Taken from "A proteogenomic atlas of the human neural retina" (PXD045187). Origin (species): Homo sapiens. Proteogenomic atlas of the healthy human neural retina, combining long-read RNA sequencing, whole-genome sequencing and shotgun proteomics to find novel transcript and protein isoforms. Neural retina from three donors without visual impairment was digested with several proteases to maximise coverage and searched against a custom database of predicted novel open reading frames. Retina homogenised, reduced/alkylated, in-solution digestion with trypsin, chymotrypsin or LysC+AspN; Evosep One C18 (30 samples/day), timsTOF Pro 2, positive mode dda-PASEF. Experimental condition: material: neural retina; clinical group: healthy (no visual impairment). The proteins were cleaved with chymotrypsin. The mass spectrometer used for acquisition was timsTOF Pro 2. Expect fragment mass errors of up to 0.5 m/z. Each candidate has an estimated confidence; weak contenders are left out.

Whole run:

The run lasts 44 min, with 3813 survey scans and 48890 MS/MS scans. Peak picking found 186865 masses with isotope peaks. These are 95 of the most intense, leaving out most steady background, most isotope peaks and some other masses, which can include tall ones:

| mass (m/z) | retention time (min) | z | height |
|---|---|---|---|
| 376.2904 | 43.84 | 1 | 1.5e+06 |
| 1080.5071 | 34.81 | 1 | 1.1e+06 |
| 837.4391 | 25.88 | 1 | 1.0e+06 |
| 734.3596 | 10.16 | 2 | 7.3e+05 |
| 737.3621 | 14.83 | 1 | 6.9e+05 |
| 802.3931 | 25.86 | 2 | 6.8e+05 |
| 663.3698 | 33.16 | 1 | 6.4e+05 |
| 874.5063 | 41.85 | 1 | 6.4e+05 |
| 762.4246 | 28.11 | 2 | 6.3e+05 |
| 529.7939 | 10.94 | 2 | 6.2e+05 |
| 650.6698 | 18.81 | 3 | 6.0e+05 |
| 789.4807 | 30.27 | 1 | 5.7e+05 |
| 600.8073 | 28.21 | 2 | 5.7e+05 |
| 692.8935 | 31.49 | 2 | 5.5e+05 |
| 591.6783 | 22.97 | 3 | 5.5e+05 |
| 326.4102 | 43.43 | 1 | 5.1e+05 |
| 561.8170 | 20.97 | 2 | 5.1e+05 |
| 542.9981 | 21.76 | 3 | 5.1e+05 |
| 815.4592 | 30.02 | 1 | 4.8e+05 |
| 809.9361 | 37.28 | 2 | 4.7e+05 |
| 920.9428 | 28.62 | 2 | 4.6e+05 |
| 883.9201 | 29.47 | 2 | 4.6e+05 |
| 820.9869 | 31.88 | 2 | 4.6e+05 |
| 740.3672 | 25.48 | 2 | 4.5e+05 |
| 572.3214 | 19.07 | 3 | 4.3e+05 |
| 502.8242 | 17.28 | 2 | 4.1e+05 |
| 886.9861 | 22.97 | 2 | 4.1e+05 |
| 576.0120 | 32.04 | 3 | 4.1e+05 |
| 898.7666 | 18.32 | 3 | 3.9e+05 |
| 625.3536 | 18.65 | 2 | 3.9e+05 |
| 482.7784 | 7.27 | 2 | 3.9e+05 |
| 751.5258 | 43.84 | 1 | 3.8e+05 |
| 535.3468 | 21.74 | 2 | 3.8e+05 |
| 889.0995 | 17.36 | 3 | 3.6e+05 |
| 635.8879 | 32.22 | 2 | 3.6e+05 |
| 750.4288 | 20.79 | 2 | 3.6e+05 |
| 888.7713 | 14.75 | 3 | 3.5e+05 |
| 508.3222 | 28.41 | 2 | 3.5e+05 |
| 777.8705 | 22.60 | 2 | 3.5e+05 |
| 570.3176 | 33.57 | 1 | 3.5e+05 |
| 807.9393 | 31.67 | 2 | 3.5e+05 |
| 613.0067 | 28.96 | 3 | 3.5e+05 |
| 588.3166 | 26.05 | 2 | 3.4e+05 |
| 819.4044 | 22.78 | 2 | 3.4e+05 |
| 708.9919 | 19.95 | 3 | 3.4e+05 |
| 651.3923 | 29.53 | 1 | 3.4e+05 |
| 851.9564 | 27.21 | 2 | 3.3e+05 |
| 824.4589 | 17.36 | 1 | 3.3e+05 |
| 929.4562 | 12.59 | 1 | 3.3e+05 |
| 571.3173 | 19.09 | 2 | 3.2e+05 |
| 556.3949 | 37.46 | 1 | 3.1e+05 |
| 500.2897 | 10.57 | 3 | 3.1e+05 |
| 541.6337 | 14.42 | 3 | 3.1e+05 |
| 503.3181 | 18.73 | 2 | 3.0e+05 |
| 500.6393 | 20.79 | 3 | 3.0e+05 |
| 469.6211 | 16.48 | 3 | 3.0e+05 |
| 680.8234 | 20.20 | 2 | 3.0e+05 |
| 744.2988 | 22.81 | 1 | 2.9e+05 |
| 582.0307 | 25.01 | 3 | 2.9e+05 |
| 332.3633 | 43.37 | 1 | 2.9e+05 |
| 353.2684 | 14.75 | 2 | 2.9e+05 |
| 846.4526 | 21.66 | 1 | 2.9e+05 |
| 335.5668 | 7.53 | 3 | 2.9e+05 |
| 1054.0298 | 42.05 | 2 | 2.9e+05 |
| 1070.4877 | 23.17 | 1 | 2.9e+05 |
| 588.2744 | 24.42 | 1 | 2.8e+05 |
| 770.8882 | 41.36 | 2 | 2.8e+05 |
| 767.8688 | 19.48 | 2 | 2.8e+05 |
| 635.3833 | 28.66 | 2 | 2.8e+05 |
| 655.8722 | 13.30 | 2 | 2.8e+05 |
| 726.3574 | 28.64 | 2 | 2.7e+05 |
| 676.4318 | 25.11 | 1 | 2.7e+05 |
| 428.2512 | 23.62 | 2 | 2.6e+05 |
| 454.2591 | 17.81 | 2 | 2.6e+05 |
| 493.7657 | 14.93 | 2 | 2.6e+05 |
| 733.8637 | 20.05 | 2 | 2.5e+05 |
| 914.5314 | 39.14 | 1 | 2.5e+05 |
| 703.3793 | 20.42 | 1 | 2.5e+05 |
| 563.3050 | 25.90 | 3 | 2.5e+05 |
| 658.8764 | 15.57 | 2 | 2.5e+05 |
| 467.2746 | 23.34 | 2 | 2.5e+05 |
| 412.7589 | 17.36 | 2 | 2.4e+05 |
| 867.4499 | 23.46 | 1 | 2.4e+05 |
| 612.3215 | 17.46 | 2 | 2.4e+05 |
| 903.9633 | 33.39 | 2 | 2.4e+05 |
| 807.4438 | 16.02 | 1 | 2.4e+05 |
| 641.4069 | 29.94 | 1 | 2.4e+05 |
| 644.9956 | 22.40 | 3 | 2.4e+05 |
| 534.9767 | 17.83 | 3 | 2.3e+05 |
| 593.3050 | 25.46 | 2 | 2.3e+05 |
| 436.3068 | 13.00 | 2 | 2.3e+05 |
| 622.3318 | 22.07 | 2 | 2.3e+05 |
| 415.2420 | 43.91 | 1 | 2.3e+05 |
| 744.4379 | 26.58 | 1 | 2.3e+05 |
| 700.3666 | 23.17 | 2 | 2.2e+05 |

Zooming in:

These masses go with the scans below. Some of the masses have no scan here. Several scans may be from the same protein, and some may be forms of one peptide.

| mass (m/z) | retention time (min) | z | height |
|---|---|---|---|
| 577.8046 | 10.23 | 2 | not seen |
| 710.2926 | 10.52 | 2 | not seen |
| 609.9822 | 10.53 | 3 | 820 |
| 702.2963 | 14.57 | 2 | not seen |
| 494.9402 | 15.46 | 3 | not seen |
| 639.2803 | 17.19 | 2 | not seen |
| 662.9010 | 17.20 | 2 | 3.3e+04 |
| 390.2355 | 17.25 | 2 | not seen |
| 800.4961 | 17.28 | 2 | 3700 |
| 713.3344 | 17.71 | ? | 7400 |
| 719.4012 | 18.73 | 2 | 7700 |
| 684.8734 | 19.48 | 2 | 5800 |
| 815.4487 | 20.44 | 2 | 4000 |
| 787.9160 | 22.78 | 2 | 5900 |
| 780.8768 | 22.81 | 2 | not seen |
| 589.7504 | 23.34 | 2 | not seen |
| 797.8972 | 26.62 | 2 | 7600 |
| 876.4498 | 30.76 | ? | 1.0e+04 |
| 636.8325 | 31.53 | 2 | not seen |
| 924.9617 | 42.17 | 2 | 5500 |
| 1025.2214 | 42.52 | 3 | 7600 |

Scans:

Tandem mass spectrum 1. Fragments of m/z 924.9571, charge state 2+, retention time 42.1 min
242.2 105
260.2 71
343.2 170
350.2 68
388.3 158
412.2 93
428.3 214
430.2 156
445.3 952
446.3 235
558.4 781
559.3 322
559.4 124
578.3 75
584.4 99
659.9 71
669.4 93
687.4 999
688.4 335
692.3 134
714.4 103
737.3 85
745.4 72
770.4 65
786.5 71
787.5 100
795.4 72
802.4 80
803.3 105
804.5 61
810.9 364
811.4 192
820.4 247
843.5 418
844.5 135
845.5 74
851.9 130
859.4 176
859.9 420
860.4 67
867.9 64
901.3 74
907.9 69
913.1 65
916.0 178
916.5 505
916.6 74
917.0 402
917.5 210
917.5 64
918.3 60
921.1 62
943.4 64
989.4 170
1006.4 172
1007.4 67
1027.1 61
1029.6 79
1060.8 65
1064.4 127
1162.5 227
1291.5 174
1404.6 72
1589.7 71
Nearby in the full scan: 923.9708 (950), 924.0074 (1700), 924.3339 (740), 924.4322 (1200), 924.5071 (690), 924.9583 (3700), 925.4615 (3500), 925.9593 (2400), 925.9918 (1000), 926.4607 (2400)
Peaks accounted for:
- 260.2: y2
- 388.3: y3
- 445.3: y4
- 558.4: y5
- 687.4: y6
- 786.5: y7
- 843.5: y8
- 1029.6: y9
- 810.9: y14++
- 867.9: y15++
- 343.2: b3
- 430.2: b4
- 692.3: b6
- 820.4: b7
- 1006.4: b8
- 1162.5: b10
- 1291.5: b11
- 1404.6: b12
- 1589.7: b14
- 795.4: b14++
- 859.4: b15++
- 242.2: y2-H2O
- 428.3: y4-NH3
- 669.4: y6-H2O
- 412.2: b4-H2O
- 802.4: b7-H2O
- 803.3: b7-NH3
- 989.4: b8-NH3
- 916.5: parent-H2O++
- 446.3: y4 13C
- 559.3: y5 13C
- 688.4: y6 13C
- 804.5: b7-NH3 13C
- 844.5: y8 13C
- 1007.4: b8 13C
Proposed peptides: {"DINSFDQWGVELGKQL": "secure, 99%"}
Protein: Glucose-6-phosphate isomerase (GPI, P06744)

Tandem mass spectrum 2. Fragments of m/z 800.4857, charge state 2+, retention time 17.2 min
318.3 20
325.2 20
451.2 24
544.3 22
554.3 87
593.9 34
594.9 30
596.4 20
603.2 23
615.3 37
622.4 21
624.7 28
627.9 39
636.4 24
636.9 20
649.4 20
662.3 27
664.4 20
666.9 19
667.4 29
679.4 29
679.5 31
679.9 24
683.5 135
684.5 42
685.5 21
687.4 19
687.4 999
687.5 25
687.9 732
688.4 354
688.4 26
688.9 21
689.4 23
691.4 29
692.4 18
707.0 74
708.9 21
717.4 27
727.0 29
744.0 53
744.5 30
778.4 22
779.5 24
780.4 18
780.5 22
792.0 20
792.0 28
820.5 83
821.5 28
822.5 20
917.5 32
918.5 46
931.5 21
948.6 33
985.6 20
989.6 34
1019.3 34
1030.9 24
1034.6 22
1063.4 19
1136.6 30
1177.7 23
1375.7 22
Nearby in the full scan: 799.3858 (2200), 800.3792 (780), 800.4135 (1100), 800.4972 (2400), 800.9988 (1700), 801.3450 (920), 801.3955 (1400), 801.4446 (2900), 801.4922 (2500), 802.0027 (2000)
Peaks accounted for:
- 683.5: y6
- 820.5: y7
- 948.6: y8
- 1177.7: y10
- 687.4: y12++
- 744.0: y13++
- 917.5: b8
- 931.5: y8-NH3
- 684.5: y6 13C
- 821.5: y7 13C
Proposed peptides: {"LIPVQTQHPIRKGL": "probable, 90%"}
Protein: Glucose-6-phosphate isomerase (GPI, P06744)

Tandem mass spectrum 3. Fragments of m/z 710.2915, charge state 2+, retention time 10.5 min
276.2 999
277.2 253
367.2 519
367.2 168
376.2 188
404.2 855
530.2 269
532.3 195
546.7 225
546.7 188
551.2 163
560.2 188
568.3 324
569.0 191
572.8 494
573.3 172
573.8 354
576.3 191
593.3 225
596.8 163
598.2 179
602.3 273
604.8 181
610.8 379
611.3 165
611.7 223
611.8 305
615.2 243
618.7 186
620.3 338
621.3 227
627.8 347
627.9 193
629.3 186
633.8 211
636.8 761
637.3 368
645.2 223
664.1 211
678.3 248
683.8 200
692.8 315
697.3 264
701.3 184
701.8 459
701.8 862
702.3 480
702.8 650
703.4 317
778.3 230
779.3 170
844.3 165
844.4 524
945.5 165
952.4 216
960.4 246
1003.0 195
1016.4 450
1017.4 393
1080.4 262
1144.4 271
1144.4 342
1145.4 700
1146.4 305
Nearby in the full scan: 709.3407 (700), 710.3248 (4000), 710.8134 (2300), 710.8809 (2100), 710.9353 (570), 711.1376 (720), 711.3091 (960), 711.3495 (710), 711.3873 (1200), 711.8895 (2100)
Peaks accounted for:
- 367.2: y3
- 568.3: y5
- 697.3: y6
- 844.4: y7
- 1016.4: y9
- 1144.4: y10
- 572.8: y10++
- 636.8: y11++
- 276.2: b2
- 404.2: b3
- 576.3: b5
- 551.2: y5-NH3
- 376.2: a3
- 701.3: parent-H2O++
Proposed peptides: {"FQQGDM(ox)ESNGKY": "secure, 99%"}
Protein: Glucose-6-phosphate isomerase (GPI, P06744)

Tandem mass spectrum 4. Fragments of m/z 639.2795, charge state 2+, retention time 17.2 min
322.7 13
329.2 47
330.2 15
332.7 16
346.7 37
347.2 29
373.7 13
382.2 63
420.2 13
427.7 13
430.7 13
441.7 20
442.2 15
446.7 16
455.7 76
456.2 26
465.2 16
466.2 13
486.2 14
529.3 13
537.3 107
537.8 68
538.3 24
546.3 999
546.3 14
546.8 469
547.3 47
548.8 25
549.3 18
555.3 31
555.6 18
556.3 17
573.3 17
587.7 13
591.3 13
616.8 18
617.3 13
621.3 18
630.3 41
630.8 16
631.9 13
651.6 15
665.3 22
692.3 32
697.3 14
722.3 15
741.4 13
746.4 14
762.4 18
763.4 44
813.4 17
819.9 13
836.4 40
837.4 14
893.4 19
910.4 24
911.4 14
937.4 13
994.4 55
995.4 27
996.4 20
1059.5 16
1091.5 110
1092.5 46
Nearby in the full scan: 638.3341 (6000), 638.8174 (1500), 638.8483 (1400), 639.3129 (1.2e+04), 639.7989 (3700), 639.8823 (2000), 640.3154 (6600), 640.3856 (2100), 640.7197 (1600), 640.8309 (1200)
Peaks accounted for:
- 329.2: y2
- 537.3: y4
- 665.3: y5
- 836.4: y7
- 994.4: y9
- 1091.5: y10
- 546.3: y10++
- 548.8: b11++
- 382.2: y3-H2O
- 630.3: parent-H2O++
- 837.4: y7 13C
- 995.4: y9 13C
- 1092.5: y10 13C
Proposed peptides: {"GEPGTNGQHAFY": "secure, 99%"}
Protein: Glucose-6-phosphate isomerase (GPI, P06744)

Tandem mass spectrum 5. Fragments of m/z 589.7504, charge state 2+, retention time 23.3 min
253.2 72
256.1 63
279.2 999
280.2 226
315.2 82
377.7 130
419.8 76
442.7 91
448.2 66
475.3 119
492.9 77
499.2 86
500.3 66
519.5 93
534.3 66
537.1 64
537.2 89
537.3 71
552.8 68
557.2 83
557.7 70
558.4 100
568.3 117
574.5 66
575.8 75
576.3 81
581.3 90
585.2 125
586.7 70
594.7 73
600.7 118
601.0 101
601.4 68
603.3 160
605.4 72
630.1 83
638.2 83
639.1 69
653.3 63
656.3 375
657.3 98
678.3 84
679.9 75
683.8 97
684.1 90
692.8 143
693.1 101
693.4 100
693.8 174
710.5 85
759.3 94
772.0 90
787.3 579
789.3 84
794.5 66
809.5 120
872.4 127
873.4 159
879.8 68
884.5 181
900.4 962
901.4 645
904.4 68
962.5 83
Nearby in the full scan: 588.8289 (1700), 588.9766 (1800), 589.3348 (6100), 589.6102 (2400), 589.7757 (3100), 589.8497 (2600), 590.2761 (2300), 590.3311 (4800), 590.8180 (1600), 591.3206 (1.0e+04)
Peaks accounted for:
- 279.2: y2
- 448.2: b4
- 585.2: b5
- 656.3: b6
- 787.3: b7
- 900.4: b8
- 638.2: b6-H2O
- 557.2: a5
- 759.3: a7
- 872.4: a8
- 657.3: b6 13C
- 901.4: b8 13C
Proposed peptides: {"GC(cam)ETHAMLPY": "secure, 99%"}
Protein: Glucose-6-phosphate isomerase (GPI, P06744)

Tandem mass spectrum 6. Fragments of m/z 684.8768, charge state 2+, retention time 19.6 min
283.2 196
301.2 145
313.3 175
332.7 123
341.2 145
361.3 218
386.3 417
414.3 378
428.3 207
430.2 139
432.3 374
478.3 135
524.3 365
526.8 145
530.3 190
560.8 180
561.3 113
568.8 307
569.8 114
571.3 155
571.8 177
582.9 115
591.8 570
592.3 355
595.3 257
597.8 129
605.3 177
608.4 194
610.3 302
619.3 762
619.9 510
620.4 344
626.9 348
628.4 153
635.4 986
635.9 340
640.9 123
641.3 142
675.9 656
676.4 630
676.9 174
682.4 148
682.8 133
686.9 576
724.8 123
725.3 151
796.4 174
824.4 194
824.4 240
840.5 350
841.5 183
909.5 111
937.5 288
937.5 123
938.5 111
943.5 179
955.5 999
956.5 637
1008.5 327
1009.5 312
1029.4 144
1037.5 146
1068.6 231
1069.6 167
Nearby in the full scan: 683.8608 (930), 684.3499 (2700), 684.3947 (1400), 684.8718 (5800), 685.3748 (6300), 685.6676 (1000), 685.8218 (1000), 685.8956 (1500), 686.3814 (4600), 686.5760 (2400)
Peaks accounted for:
- 361.3: y3
- 432.3: y4
- 682.4: y6
- 840.5: y8
- 955.5: y9
- 478.3: y9++
- 1068.6: y10
- 591.8: y11++
- 635.4: y12++
- 301.2: b3
- 414.3: b4
- 824.4: b8
- 937.5: b9
- 1008.5: b10
- 568.8: b11++
- 619.3: b12++
- 283.2: b3-H2O
- 386.3: a4
- 796.4: a8
- 909.5: a9
- 675.9: parent-H2O++
- 841.5: y8 13C
- 956.5: y9 13C
- 1069.6: y10 13C
Proposed peptides: {"VSNIDGTHIAKTL": "secure, 99%"}
Protein: Glucose-6-phosphate isomerase (GPI, P06744)

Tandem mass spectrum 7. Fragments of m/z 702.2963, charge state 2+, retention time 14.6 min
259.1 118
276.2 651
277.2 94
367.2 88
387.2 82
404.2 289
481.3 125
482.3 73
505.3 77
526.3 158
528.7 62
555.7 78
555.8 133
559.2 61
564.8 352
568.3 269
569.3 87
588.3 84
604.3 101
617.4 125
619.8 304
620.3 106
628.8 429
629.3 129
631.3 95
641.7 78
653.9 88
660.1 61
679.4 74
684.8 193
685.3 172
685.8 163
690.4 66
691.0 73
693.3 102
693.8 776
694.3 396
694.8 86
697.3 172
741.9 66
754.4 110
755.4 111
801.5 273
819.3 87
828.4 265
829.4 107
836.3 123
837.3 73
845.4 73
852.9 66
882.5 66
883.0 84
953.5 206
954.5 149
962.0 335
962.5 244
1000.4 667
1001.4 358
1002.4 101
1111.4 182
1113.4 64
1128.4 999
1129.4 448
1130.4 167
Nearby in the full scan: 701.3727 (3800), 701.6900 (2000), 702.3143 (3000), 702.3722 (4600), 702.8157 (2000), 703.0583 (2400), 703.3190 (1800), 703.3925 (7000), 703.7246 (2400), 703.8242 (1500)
Compared with scan 3, this peptide measures about 15.99 Da lighter. Recurring here: that scan's b2, b3, y3, y5 and y6. Shifted by that mass, divided by the ion's charge: scan 3's y7 to 828.4, y9 to 1000.4, y10 to 1128.4, y10++ to 564.8, y11++ to 628.8.
Peaks accounted for:
- 367.2: y3
- 481.3: y4
- 568.3: y5
- 697.3: y6
- 828.4: y7
- 1000.4: y9
- 1128.4: y10
- 564.8: y10++
- 628.8: y11++
- 276.2: b2
- 404.2: b3
- 836.3: b7
- 1111.4: y10-NH3
- 555.7: y10-H2O++
- 259.1: b2-NH3
- 387.2: b3-NH3
- 559.2: b5-NH3
- 690.4: b6-NH3
- 819.3: b7-NH3
- 693.3: parent-H2O++
- 569.3: y5 13C
- 829.4: y7 13C
- 837.3: b7 13C
- 1001.4: y9 13C
- 1129.4: y10 13C
Proposed peptides: {"FQQGDMESNGKY": "secure, 99%"}
Protein: Glucose-6-phosphate isomerase (GPI, P06744)

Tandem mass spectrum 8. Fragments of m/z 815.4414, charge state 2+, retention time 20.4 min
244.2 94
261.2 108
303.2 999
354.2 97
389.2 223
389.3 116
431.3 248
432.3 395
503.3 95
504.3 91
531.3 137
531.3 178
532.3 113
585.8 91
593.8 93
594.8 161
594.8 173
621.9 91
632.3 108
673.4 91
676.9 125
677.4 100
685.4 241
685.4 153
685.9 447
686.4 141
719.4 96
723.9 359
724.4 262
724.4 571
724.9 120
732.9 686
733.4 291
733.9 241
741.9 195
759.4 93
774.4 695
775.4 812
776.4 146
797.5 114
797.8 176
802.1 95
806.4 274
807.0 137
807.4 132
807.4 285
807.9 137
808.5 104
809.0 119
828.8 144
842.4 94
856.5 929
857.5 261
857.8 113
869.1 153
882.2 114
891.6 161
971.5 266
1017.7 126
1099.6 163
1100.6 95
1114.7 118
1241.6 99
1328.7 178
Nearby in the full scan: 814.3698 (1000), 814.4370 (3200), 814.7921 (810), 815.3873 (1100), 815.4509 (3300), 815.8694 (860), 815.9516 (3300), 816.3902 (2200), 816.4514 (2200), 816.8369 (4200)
Peaks accounted for:
- 303.2: y2
- 431.3: y3
- 759.4: y7
- 856.5: y8
- 971.5: y9
- 1099.6: y10
- 585.8: y11++
- 1241.6: y12
- 685.4: y13++
- 741.9: y14++
- 261.2: b2
- 389.2: b3
- 531.3: b5
- 774.4: b7
- 432.3: a4
- 503.3: a5
- 732.9: b14++ or y14-H2O++
- 806.4: parent-H2O++
- 857.5: y8 13C
- 1100.6: y10 13C
Proposed peptides: {"FLQAAKDPSAVAKHF": "secure, 99%"}
Protein: Glucose-6-phosphate isomerase (GPI, P06744)

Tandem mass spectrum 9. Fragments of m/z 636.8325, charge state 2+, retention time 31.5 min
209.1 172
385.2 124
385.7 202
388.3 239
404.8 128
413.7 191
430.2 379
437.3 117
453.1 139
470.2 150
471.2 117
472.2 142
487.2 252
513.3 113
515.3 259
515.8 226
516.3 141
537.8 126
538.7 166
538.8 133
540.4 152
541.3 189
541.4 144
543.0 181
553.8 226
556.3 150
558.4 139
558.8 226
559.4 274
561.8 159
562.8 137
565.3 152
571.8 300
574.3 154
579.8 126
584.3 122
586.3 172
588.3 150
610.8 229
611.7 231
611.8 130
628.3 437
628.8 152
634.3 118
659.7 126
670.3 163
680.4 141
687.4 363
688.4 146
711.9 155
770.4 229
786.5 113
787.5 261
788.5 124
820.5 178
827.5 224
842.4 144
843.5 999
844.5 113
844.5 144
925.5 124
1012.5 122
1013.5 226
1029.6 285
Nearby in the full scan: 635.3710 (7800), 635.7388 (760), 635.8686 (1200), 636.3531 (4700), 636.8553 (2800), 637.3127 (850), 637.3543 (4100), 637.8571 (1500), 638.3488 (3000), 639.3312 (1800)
Against scan 1, the neutral mass is about 576.25 Da lighter. Shared peaks include scan 1's y3, y5, y6, y7, y8 and y9. Shifted by that mass: that scan's b8 to 430.2 (b3 here), b10 to 586.3 (b5 here), b14 to 1013.5 (b9 here).
Peaks accounted for:
- 388.3: y3
- 558.4: y5
- 687.4: y6
- 786.5: y7
- 843.5: y8
- 1029.6: y9
- 515.3: y9++
- 430.2: b3
- 487.2: b4
- 586.3: b5
- 1013.5: b9
- 541.3: y5-NH3
- 1012.5: y9-NH3
- 470.2: b4-NH3
- 688.4: y6 13C
- 844.5: y8 13C
Proposed peptides: {"DQWGVELGKQL": "secure, 99%"}
Protein: Glucose-6-phosphate isomerase (GPI, P06744)

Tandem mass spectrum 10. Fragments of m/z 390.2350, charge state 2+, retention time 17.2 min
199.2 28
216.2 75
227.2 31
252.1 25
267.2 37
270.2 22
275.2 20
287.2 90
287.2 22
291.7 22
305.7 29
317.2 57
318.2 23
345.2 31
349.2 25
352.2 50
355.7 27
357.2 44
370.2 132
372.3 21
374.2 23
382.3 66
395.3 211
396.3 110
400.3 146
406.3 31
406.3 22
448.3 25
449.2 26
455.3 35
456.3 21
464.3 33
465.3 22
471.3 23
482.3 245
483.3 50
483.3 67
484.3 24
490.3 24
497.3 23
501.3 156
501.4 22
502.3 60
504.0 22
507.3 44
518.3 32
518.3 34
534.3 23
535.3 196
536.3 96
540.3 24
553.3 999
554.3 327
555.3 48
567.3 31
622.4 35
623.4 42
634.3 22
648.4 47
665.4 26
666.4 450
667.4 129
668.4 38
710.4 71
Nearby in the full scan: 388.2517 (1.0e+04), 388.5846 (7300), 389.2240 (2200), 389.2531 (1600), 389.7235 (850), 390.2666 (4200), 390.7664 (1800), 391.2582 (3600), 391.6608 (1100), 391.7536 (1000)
Peaks accounted for:
- 267.2: y2
- 395.3: y3
- 482.3: y4
- 553.3: y5
- 666.4: y6
- 227.2: b2
- 464.3: y4-H2O
- 535.3: y5-H2O
- 648.4: y6-H2O
- 199.2: a2
- 270.2: a3
- 483.3: y4 13C
- 554.3: y5 13C
- 667.4: y6 13C
Proposed peptides: {"IIASKTF": "secure, 99%"}
Protein: Glucose-6-phosphate isomerase (GPI, P06744)

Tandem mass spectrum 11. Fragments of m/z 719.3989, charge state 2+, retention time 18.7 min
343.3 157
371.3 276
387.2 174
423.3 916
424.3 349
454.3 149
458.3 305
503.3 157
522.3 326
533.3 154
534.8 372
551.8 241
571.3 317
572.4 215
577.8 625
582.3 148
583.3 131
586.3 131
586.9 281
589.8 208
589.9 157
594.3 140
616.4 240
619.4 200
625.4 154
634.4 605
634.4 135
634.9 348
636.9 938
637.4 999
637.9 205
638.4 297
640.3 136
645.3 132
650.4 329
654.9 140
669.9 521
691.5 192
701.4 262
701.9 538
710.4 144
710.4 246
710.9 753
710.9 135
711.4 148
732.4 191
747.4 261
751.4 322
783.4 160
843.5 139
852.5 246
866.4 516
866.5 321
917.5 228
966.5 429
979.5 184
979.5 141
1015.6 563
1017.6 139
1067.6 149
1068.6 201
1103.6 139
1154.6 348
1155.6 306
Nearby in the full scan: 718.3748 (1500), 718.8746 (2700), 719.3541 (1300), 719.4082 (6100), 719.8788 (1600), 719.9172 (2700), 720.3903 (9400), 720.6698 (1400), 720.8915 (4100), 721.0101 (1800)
Peaks accounted for:
- 423.3: y3
- 522.3: y4
- 650.4: y5
- 751.4: y6
- 852.5: y7
- 966.5: y8
- 1067.6: y9
- 1154.6: y10
- 577.8: y10++
- 634.4: y11++
- 669.9: y12++
- 371.3: b4
- 586.3: b6
- 1015.6: b10
- 636.9: b12++
- 454.3: b5-H2O
- 343.3: a4
- 710.4: parent-H2O++
- 424.3: y3 13C
- 1155.6: y10 13C
Proposed peptides: {"VALSTNTTKVKEF": "secure, 99%"}
Protein: Glucose-6-phosphate isomerase (GPI, P06744)

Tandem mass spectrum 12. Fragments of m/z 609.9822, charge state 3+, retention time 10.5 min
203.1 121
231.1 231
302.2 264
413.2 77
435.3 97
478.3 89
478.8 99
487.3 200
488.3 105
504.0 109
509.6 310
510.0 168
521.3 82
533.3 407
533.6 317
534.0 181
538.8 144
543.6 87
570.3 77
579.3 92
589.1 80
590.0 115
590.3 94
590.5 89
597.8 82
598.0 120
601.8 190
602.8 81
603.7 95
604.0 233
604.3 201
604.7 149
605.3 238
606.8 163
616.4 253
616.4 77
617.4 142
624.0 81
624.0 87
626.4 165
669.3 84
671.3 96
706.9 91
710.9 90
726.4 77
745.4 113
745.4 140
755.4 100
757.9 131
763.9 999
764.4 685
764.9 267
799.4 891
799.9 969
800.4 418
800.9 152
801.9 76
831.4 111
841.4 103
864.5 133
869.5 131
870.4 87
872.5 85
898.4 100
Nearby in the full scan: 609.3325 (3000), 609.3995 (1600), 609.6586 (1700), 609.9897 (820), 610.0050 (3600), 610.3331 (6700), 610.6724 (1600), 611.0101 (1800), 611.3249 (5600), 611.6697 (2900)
Peaks accounted for:
- 487.3: y4
- 616.4: y5
- 872.5: y7
- 601.8: y11++
- 626.4: b6
- 869.5: b9
- 435.3: b9++
- 478.8: b10++
- 606.8: b12++
- 671.3: b13++
- 706.9: b14++
- 726.4: y6-H2O
- 604.3: parent-H2O+++
- 870.4: b9 13C
Proposed peptides: {"KAVQAQGGESQQEAQRL": "probable, 90%"}
Protein: Nuclear mitotic apparatus protein 1 (NUMA1, Q14980)

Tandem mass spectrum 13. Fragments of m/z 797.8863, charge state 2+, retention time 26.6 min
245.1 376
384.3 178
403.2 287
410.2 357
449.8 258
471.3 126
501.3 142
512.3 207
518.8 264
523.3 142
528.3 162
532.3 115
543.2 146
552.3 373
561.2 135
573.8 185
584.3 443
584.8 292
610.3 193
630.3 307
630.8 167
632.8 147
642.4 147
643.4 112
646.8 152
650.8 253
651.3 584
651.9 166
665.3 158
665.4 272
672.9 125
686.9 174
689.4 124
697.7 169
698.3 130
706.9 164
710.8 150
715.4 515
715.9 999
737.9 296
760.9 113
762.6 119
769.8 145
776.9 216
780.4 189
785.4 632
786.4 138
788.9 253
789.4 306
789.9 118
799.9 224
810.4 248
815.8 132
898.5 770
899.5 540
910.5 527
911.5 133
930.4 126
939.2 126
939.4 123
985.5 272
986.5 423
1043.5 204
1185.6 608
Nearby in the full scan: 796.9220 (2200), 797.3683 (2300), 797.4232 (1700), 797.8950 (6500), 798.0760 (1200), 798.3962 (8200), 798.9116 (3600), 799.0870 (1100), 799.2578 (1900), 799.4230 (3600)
Peaks accounted for:
- 410.2: y3
- 523.3: y4
- 610.3: y5
- 810.4: y7
- 939.4: y8
- 384.3: b3
- 512.3: b4
- 785.4: b7
- 898.5: b8
- 985.5: b9
- 1185.6: b11
- 715.4: b13++
- 552.3: b5-NH3
- 788.9: parent-H2O++
- 786.4: b7 13C
- 899.5: b8 13C
Proposed peptides: {"RQVQGSEISSIDEF": "secure, 99%"}
Protein: Vacuolar protein sorting-associated protein 28 homolog (VPS28, Q9UK41)

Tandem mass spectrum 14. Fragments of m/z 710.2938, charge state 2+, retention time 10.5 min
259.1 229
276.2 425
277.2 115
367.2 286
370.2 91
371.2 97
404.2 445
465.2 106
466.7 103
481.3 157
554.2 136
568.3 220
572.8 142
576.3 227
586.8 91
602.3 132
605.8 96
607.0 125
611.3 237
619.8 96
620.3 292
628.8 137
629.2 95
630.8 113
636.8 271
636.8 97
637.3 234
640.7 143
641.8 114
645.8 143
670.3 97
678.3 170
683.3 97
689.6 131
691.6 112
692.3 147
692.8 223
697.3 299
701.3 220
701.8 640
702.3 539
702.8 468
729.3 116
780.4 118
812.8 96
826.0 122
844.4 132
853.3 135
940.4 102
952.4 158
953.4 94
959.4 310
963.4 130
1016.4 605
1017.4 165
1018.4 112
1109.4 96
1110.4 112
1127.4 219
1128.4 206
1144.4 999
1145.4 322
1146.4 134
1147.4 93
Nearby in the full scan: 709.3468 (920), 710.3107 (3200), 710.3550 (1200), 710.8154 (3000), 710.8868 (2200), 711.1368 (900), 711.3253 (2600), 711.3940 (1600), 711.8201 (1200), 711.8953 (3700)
Same precursor as scan 3 and at about the same time. Recurring here: that scan's y3, y5, y6, y7, y9, y10, y10++ and y11++.
Peaks accounted for:
- 367.2: y3
- 481.3: y4
- 568.3: y5
- 697.3: y6
- 844.4: y7
- 959.4: y8
- 1016.4: y9
- 1144.4: y10
- 572.8: y10++
- 636.8: y11++
- 276.2: b2
- 404.2: b3
- 576.3: b5
- 1110.4: b10
- 1127.4: y10-NH3
- 259.1: b2-NH3
- 701.3: parent-H2O++
- 1017.4: y9 13C
- 1145.4: y10 13C
Proposed peptides: {"FQQGDM(ox)ESNGKY": "secure, 99%"}
Protein: Glucose-6-phosphate isomerase (GPI, P06744)

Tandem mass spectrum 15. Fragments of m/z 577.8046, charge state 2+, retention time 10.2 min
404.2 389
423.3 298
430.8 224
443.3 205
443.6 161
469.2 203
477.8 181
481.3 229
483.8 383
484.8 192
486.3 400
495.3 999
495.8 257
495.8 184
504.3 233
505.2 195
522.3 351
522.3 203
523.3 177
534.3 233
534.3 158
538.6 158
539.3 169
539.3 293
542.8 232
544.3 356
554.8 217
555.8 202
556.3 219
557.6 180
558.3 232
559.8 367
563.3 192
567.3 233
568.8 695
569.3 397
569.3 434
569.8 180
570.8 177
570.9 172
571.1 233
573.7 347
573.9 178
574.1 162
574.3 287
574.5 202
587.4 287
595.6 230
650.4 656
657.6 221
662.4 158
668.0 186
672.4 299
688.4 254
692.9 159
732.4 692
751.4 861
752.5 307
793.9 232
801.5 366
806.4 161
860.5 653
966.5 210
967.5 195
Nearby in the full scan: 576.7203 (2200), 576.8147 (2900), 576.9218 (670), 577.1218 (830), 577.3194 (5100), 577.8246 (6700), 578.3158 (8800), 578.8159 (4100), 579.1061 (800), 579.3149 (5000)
Relative to scan 11, the neutral mass is about 283.19 Da lighter. The peaks in common include that scan's y3, y4, y5, y6 and y8. Moved by the same mass, divided by the ion's charge: that scan's b10 to 732.4 (b7 here), b12++ to 495.3 (b9++ here).
Peaks accounted for:
- 423.3: y3
- 522.3: y4
- 650.4: y5
- 751.4: y6
- 966.5: y8
- 483.8: y8++
- 534.3: y9++
- 404.2: b4
- 732.4: b7
- 860.5: b8
- 495.3: b9++
- 504.3: y4-H2O
- 568.8: parent-H2O++
- 752.5: y6 13C
Proposed peptides: {"STNTTKVKEF": "secure, 99%"}
Protein: Glucose-6-phosphate isomerase (GPI, P06744)

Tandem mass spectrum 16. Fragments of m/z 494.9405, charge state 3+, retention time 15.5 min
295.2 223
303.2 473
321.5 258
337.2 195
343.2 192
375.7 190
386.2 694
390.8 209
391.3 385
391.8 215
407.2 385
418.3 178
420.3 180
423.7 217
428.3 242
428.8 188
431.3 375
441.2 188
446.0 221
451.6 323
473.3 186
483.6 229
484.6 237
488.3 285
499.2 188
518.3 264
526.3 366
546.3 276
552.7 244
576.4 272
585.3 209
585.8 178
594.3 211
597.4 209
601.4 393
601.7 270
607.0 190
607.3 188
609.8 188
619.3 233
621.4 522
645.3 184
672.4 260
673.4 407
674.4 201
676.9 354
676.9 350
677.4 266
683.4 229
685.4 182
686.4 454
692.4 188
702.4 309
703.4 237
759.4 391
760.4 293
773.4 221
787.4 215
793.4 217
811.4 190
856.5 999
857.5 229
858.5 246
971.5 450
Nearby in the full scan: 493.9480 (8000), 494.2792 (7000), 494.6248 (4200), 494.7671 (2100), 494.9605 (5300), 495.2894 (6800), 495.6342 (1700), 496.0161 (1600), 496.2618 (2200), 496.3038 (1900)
Against scan 8, this peptide measures about 147.07 Da lighter. Shared peaks include that scan's y2, y3, y7, y8, y9, y11++ and y13++.
Peaks accounted for:
- 303.2: y2
- 431.3: y3
- 601.4: y5
- 672.4: y6
- 759.4: y7
- 856.5: y8
- 428.8: y8++
- 971.5: y9
- 585.8: y11++
- 391.3: y11+++
- 621.4: y12++
- 685.4: y13++
- 811.4: b8
- 295.2: b3-H2O
- 793.4: b8-H2O
- 857.5: y8 13C
Proposed peptides: {"LQAAKDPSAVAKHF": "secure, 99%"}
Protein: Glucose-6-phosphate isomerase (GPI, P06744)

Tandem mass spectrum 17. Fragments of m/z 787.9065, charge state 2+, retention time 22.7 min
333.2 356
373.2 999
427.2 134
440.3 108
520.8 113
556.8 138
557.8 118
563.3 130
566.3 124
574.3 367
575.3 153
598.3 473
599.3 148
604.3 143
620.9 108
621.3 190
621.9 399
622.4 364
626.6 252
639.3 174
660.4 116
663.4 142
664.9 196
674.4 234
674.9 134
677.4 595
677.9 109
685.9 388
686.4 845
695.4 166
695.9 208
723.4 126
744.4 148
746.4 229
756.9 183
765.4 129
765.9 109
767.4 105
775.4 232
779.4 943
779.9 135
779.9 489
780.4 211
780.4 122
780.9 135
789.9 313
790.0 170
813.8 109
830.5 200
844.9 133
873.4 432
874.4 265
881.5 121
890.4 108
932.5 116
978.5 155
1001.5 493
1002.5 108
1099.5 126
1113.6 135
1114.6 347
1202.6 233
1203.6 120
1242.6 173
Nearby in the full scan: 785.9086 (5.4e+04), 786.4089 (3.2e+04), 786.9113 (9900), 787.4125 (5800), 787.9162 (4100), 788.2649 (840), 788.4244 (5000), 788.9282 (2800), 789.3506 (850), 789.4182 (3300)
Peaks accounted for:
- 333.2: y2
- 574.3: y4
- 830.5: y6
- 1202.6: y9
- 373.2: b3
- 598.3: b5
- 873.4: b7
- 1001.5: b8
- 1114.6: b9
- 1242.6: b10
- 621.9: b10++
- 685.9: b11++
- 575.3: y4 13C
- 599.3: b5 13C
- 874.4: b7 13C
- 1002.5: b8 13C
- 1203.6: y9 13C
Proposed peptides: {"TRDPQFQKLQQW": "secure, 99%"}
Protein: Glucose-6-phosphate isomerase (GPI, P06744)

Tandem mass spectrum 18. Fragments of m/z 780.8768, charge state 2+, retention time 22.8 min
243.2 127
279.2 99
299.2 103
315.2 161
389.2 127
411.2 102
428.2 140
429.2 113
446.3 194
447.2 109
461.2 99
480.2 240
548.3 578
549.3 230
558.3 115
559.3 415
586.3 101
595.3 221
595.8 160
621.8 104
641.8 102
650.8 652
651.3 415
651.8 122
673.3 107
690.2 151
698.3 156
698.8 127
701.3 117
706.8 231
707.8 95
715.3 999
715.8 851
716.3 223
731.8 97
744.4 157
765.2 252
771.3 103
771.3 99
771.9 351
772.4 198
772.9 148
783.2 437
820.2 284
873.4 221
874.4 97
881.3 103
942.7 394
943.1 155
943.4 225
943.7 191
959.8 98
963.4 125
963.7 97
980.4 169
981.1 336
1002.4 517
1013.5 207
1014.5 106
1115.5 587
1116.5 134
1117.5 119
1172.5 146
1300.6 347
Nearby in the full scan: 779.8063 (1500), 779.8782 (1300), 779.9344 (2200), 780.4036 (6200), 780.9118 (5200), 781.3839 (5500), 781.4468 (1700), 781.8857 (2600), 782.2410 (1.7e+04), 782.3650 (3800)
Peaks accounted for:
- 389.2: y3
- 446.3: y4
- 559.3: y5
- 673.3: b6
- 744.4: b7
- 873.4: b8
- 1002.4: b9
- 1115.5: b10
- 558.3: b10++
- 1172.5: b11
- 1300.6: b12
- 650.8: b12++
- 715.3: b13++
- 243.2: y2-H2O
- 428.2: y4-H2O
- 299.2: b3-H2O
- 771.9: parent-H2O++
- 874.4: b8 13C
- 1116.5: b10 13C
Proposed peptides: {"TSQAERAEELGQEL": "secure, 99%"}
Protein: Nuclear mitotic apparatus protein 1 (NUMA1, Q14980)

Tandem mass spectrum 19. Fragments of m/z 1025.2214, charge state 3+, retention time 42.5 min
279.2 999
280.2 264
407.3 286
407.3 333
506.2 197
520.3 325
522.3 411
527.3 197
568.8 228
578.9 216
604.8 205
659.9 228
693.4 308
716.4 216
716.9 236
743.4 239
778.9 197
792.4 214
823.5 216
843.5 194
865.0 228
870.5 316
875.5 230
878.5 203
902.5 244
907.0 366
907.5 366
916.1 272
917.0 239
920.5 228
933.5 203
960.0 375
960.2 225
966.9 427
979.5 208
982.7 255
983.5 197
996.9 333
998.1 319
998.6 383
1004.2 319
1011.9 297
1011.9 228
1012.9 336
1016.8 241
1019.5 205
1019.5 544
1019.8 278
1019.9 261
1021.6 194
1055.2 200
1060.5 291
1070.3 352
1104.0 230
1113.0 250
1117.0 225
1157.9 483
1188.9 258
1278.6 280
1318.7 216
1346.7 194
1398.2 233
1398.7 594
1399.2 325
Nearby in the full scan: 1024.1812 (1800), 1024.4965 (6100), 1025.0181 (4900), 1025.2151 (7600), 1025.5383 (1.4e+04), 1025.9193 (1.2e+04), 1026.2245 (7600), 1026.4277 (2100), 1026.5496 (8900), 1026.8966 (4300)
Peaks accounted for:
- 279.2: y2
- 407.3: y3
- 520.3: y4
- 920.5: y8
- 1318.7: y12
- 659.9: y12++
- 716.4: y13++
- 522.3: b10++
- 578.9: b11++
- 878.5: b18++
- 907.0: b19++
- 1398.7: b28++
- 902.5: y8-H2O
- 1019.5: parent-H2O+++
Proposed peptides: {"TGKTITDVINIGIGGSDLGPLMVTEALKPY": "probable, 90%"}
Protein: Glucose-6-phosphate isomerase (GPI, P06744)

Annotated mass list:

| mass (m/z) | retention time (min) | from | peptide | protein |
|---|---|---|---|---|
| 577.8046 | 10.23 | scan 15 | STNTTKVKEF | GPI |
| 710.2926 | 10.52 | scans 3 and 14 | FQQGDM(ox)ESNGKY | GPI |
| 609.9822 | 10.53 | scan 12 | KAVQAQGGESQQEAQRL | NUMA1 |
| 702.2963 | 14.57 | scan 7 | FQQGDMESNGKY | GPI |
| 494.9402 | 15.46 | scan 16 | LQAAKDPSAVAKHF | GPI |
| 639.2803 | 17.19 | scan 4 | GEPGTNGQHAFY | GPI |
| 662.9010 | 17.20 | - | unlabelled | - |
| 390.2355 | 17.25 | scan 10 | IIASKTF | GPI |
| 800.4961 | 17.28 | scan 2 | LIPVQTQHPIRKGL | GPI |
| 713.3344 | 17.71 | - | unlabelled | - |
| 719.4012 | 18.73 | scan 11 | VALSTNTTKVKEF | GPI |
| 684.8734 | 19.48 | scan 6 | VSNIDGTHIAKTL | GPI |
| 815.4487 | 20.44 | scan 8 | FLQAAKDPSAVAKHF | GPI |
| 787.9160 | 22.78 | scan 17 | TRDPQFQKLQQW | GPI |
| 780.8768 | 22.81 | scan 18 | TSQAERAEELGQEL | NUMA1 |
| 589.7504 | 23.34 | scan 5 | GC(cam)ETHAMLPY | GPI |
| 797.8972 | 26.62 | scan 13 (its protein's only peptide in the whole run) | RQVQGSEISSIDEF | VPS28 (rests on one peptide) |
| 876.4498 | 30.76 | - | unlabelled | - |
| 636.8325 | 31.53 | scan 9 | DQWGVELGKQL | GPI |
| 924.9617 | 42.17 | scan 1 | DINSFDQWGVELGKQL | GPI |
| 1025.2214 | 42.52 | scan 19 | TGKTITDVINIGIGGSDLGPLMVTEALKPY | GPI |

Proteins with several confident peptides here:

- Scans 1, 2, 3, 4, 5, 6, 7, 8, 9, 10, 11, 14, 15, 16, 17 and 19: 14 peptides of Glucose-6-phosphate isomerase (GPI, P06744). These scans cover residues 5-16, 145-174, 184-196, 207-213, 229-256, 332-341, 352-363, 381-392, 407-420 and 506-521 of its 558 residues.
- Scans 12 and 18: 2 peptides of Nuclear mitotic apparatus protein 1 (NUMA1, Q14980). These scans cover residues 1316-1329 and 1573-1589 of its 2115 residues.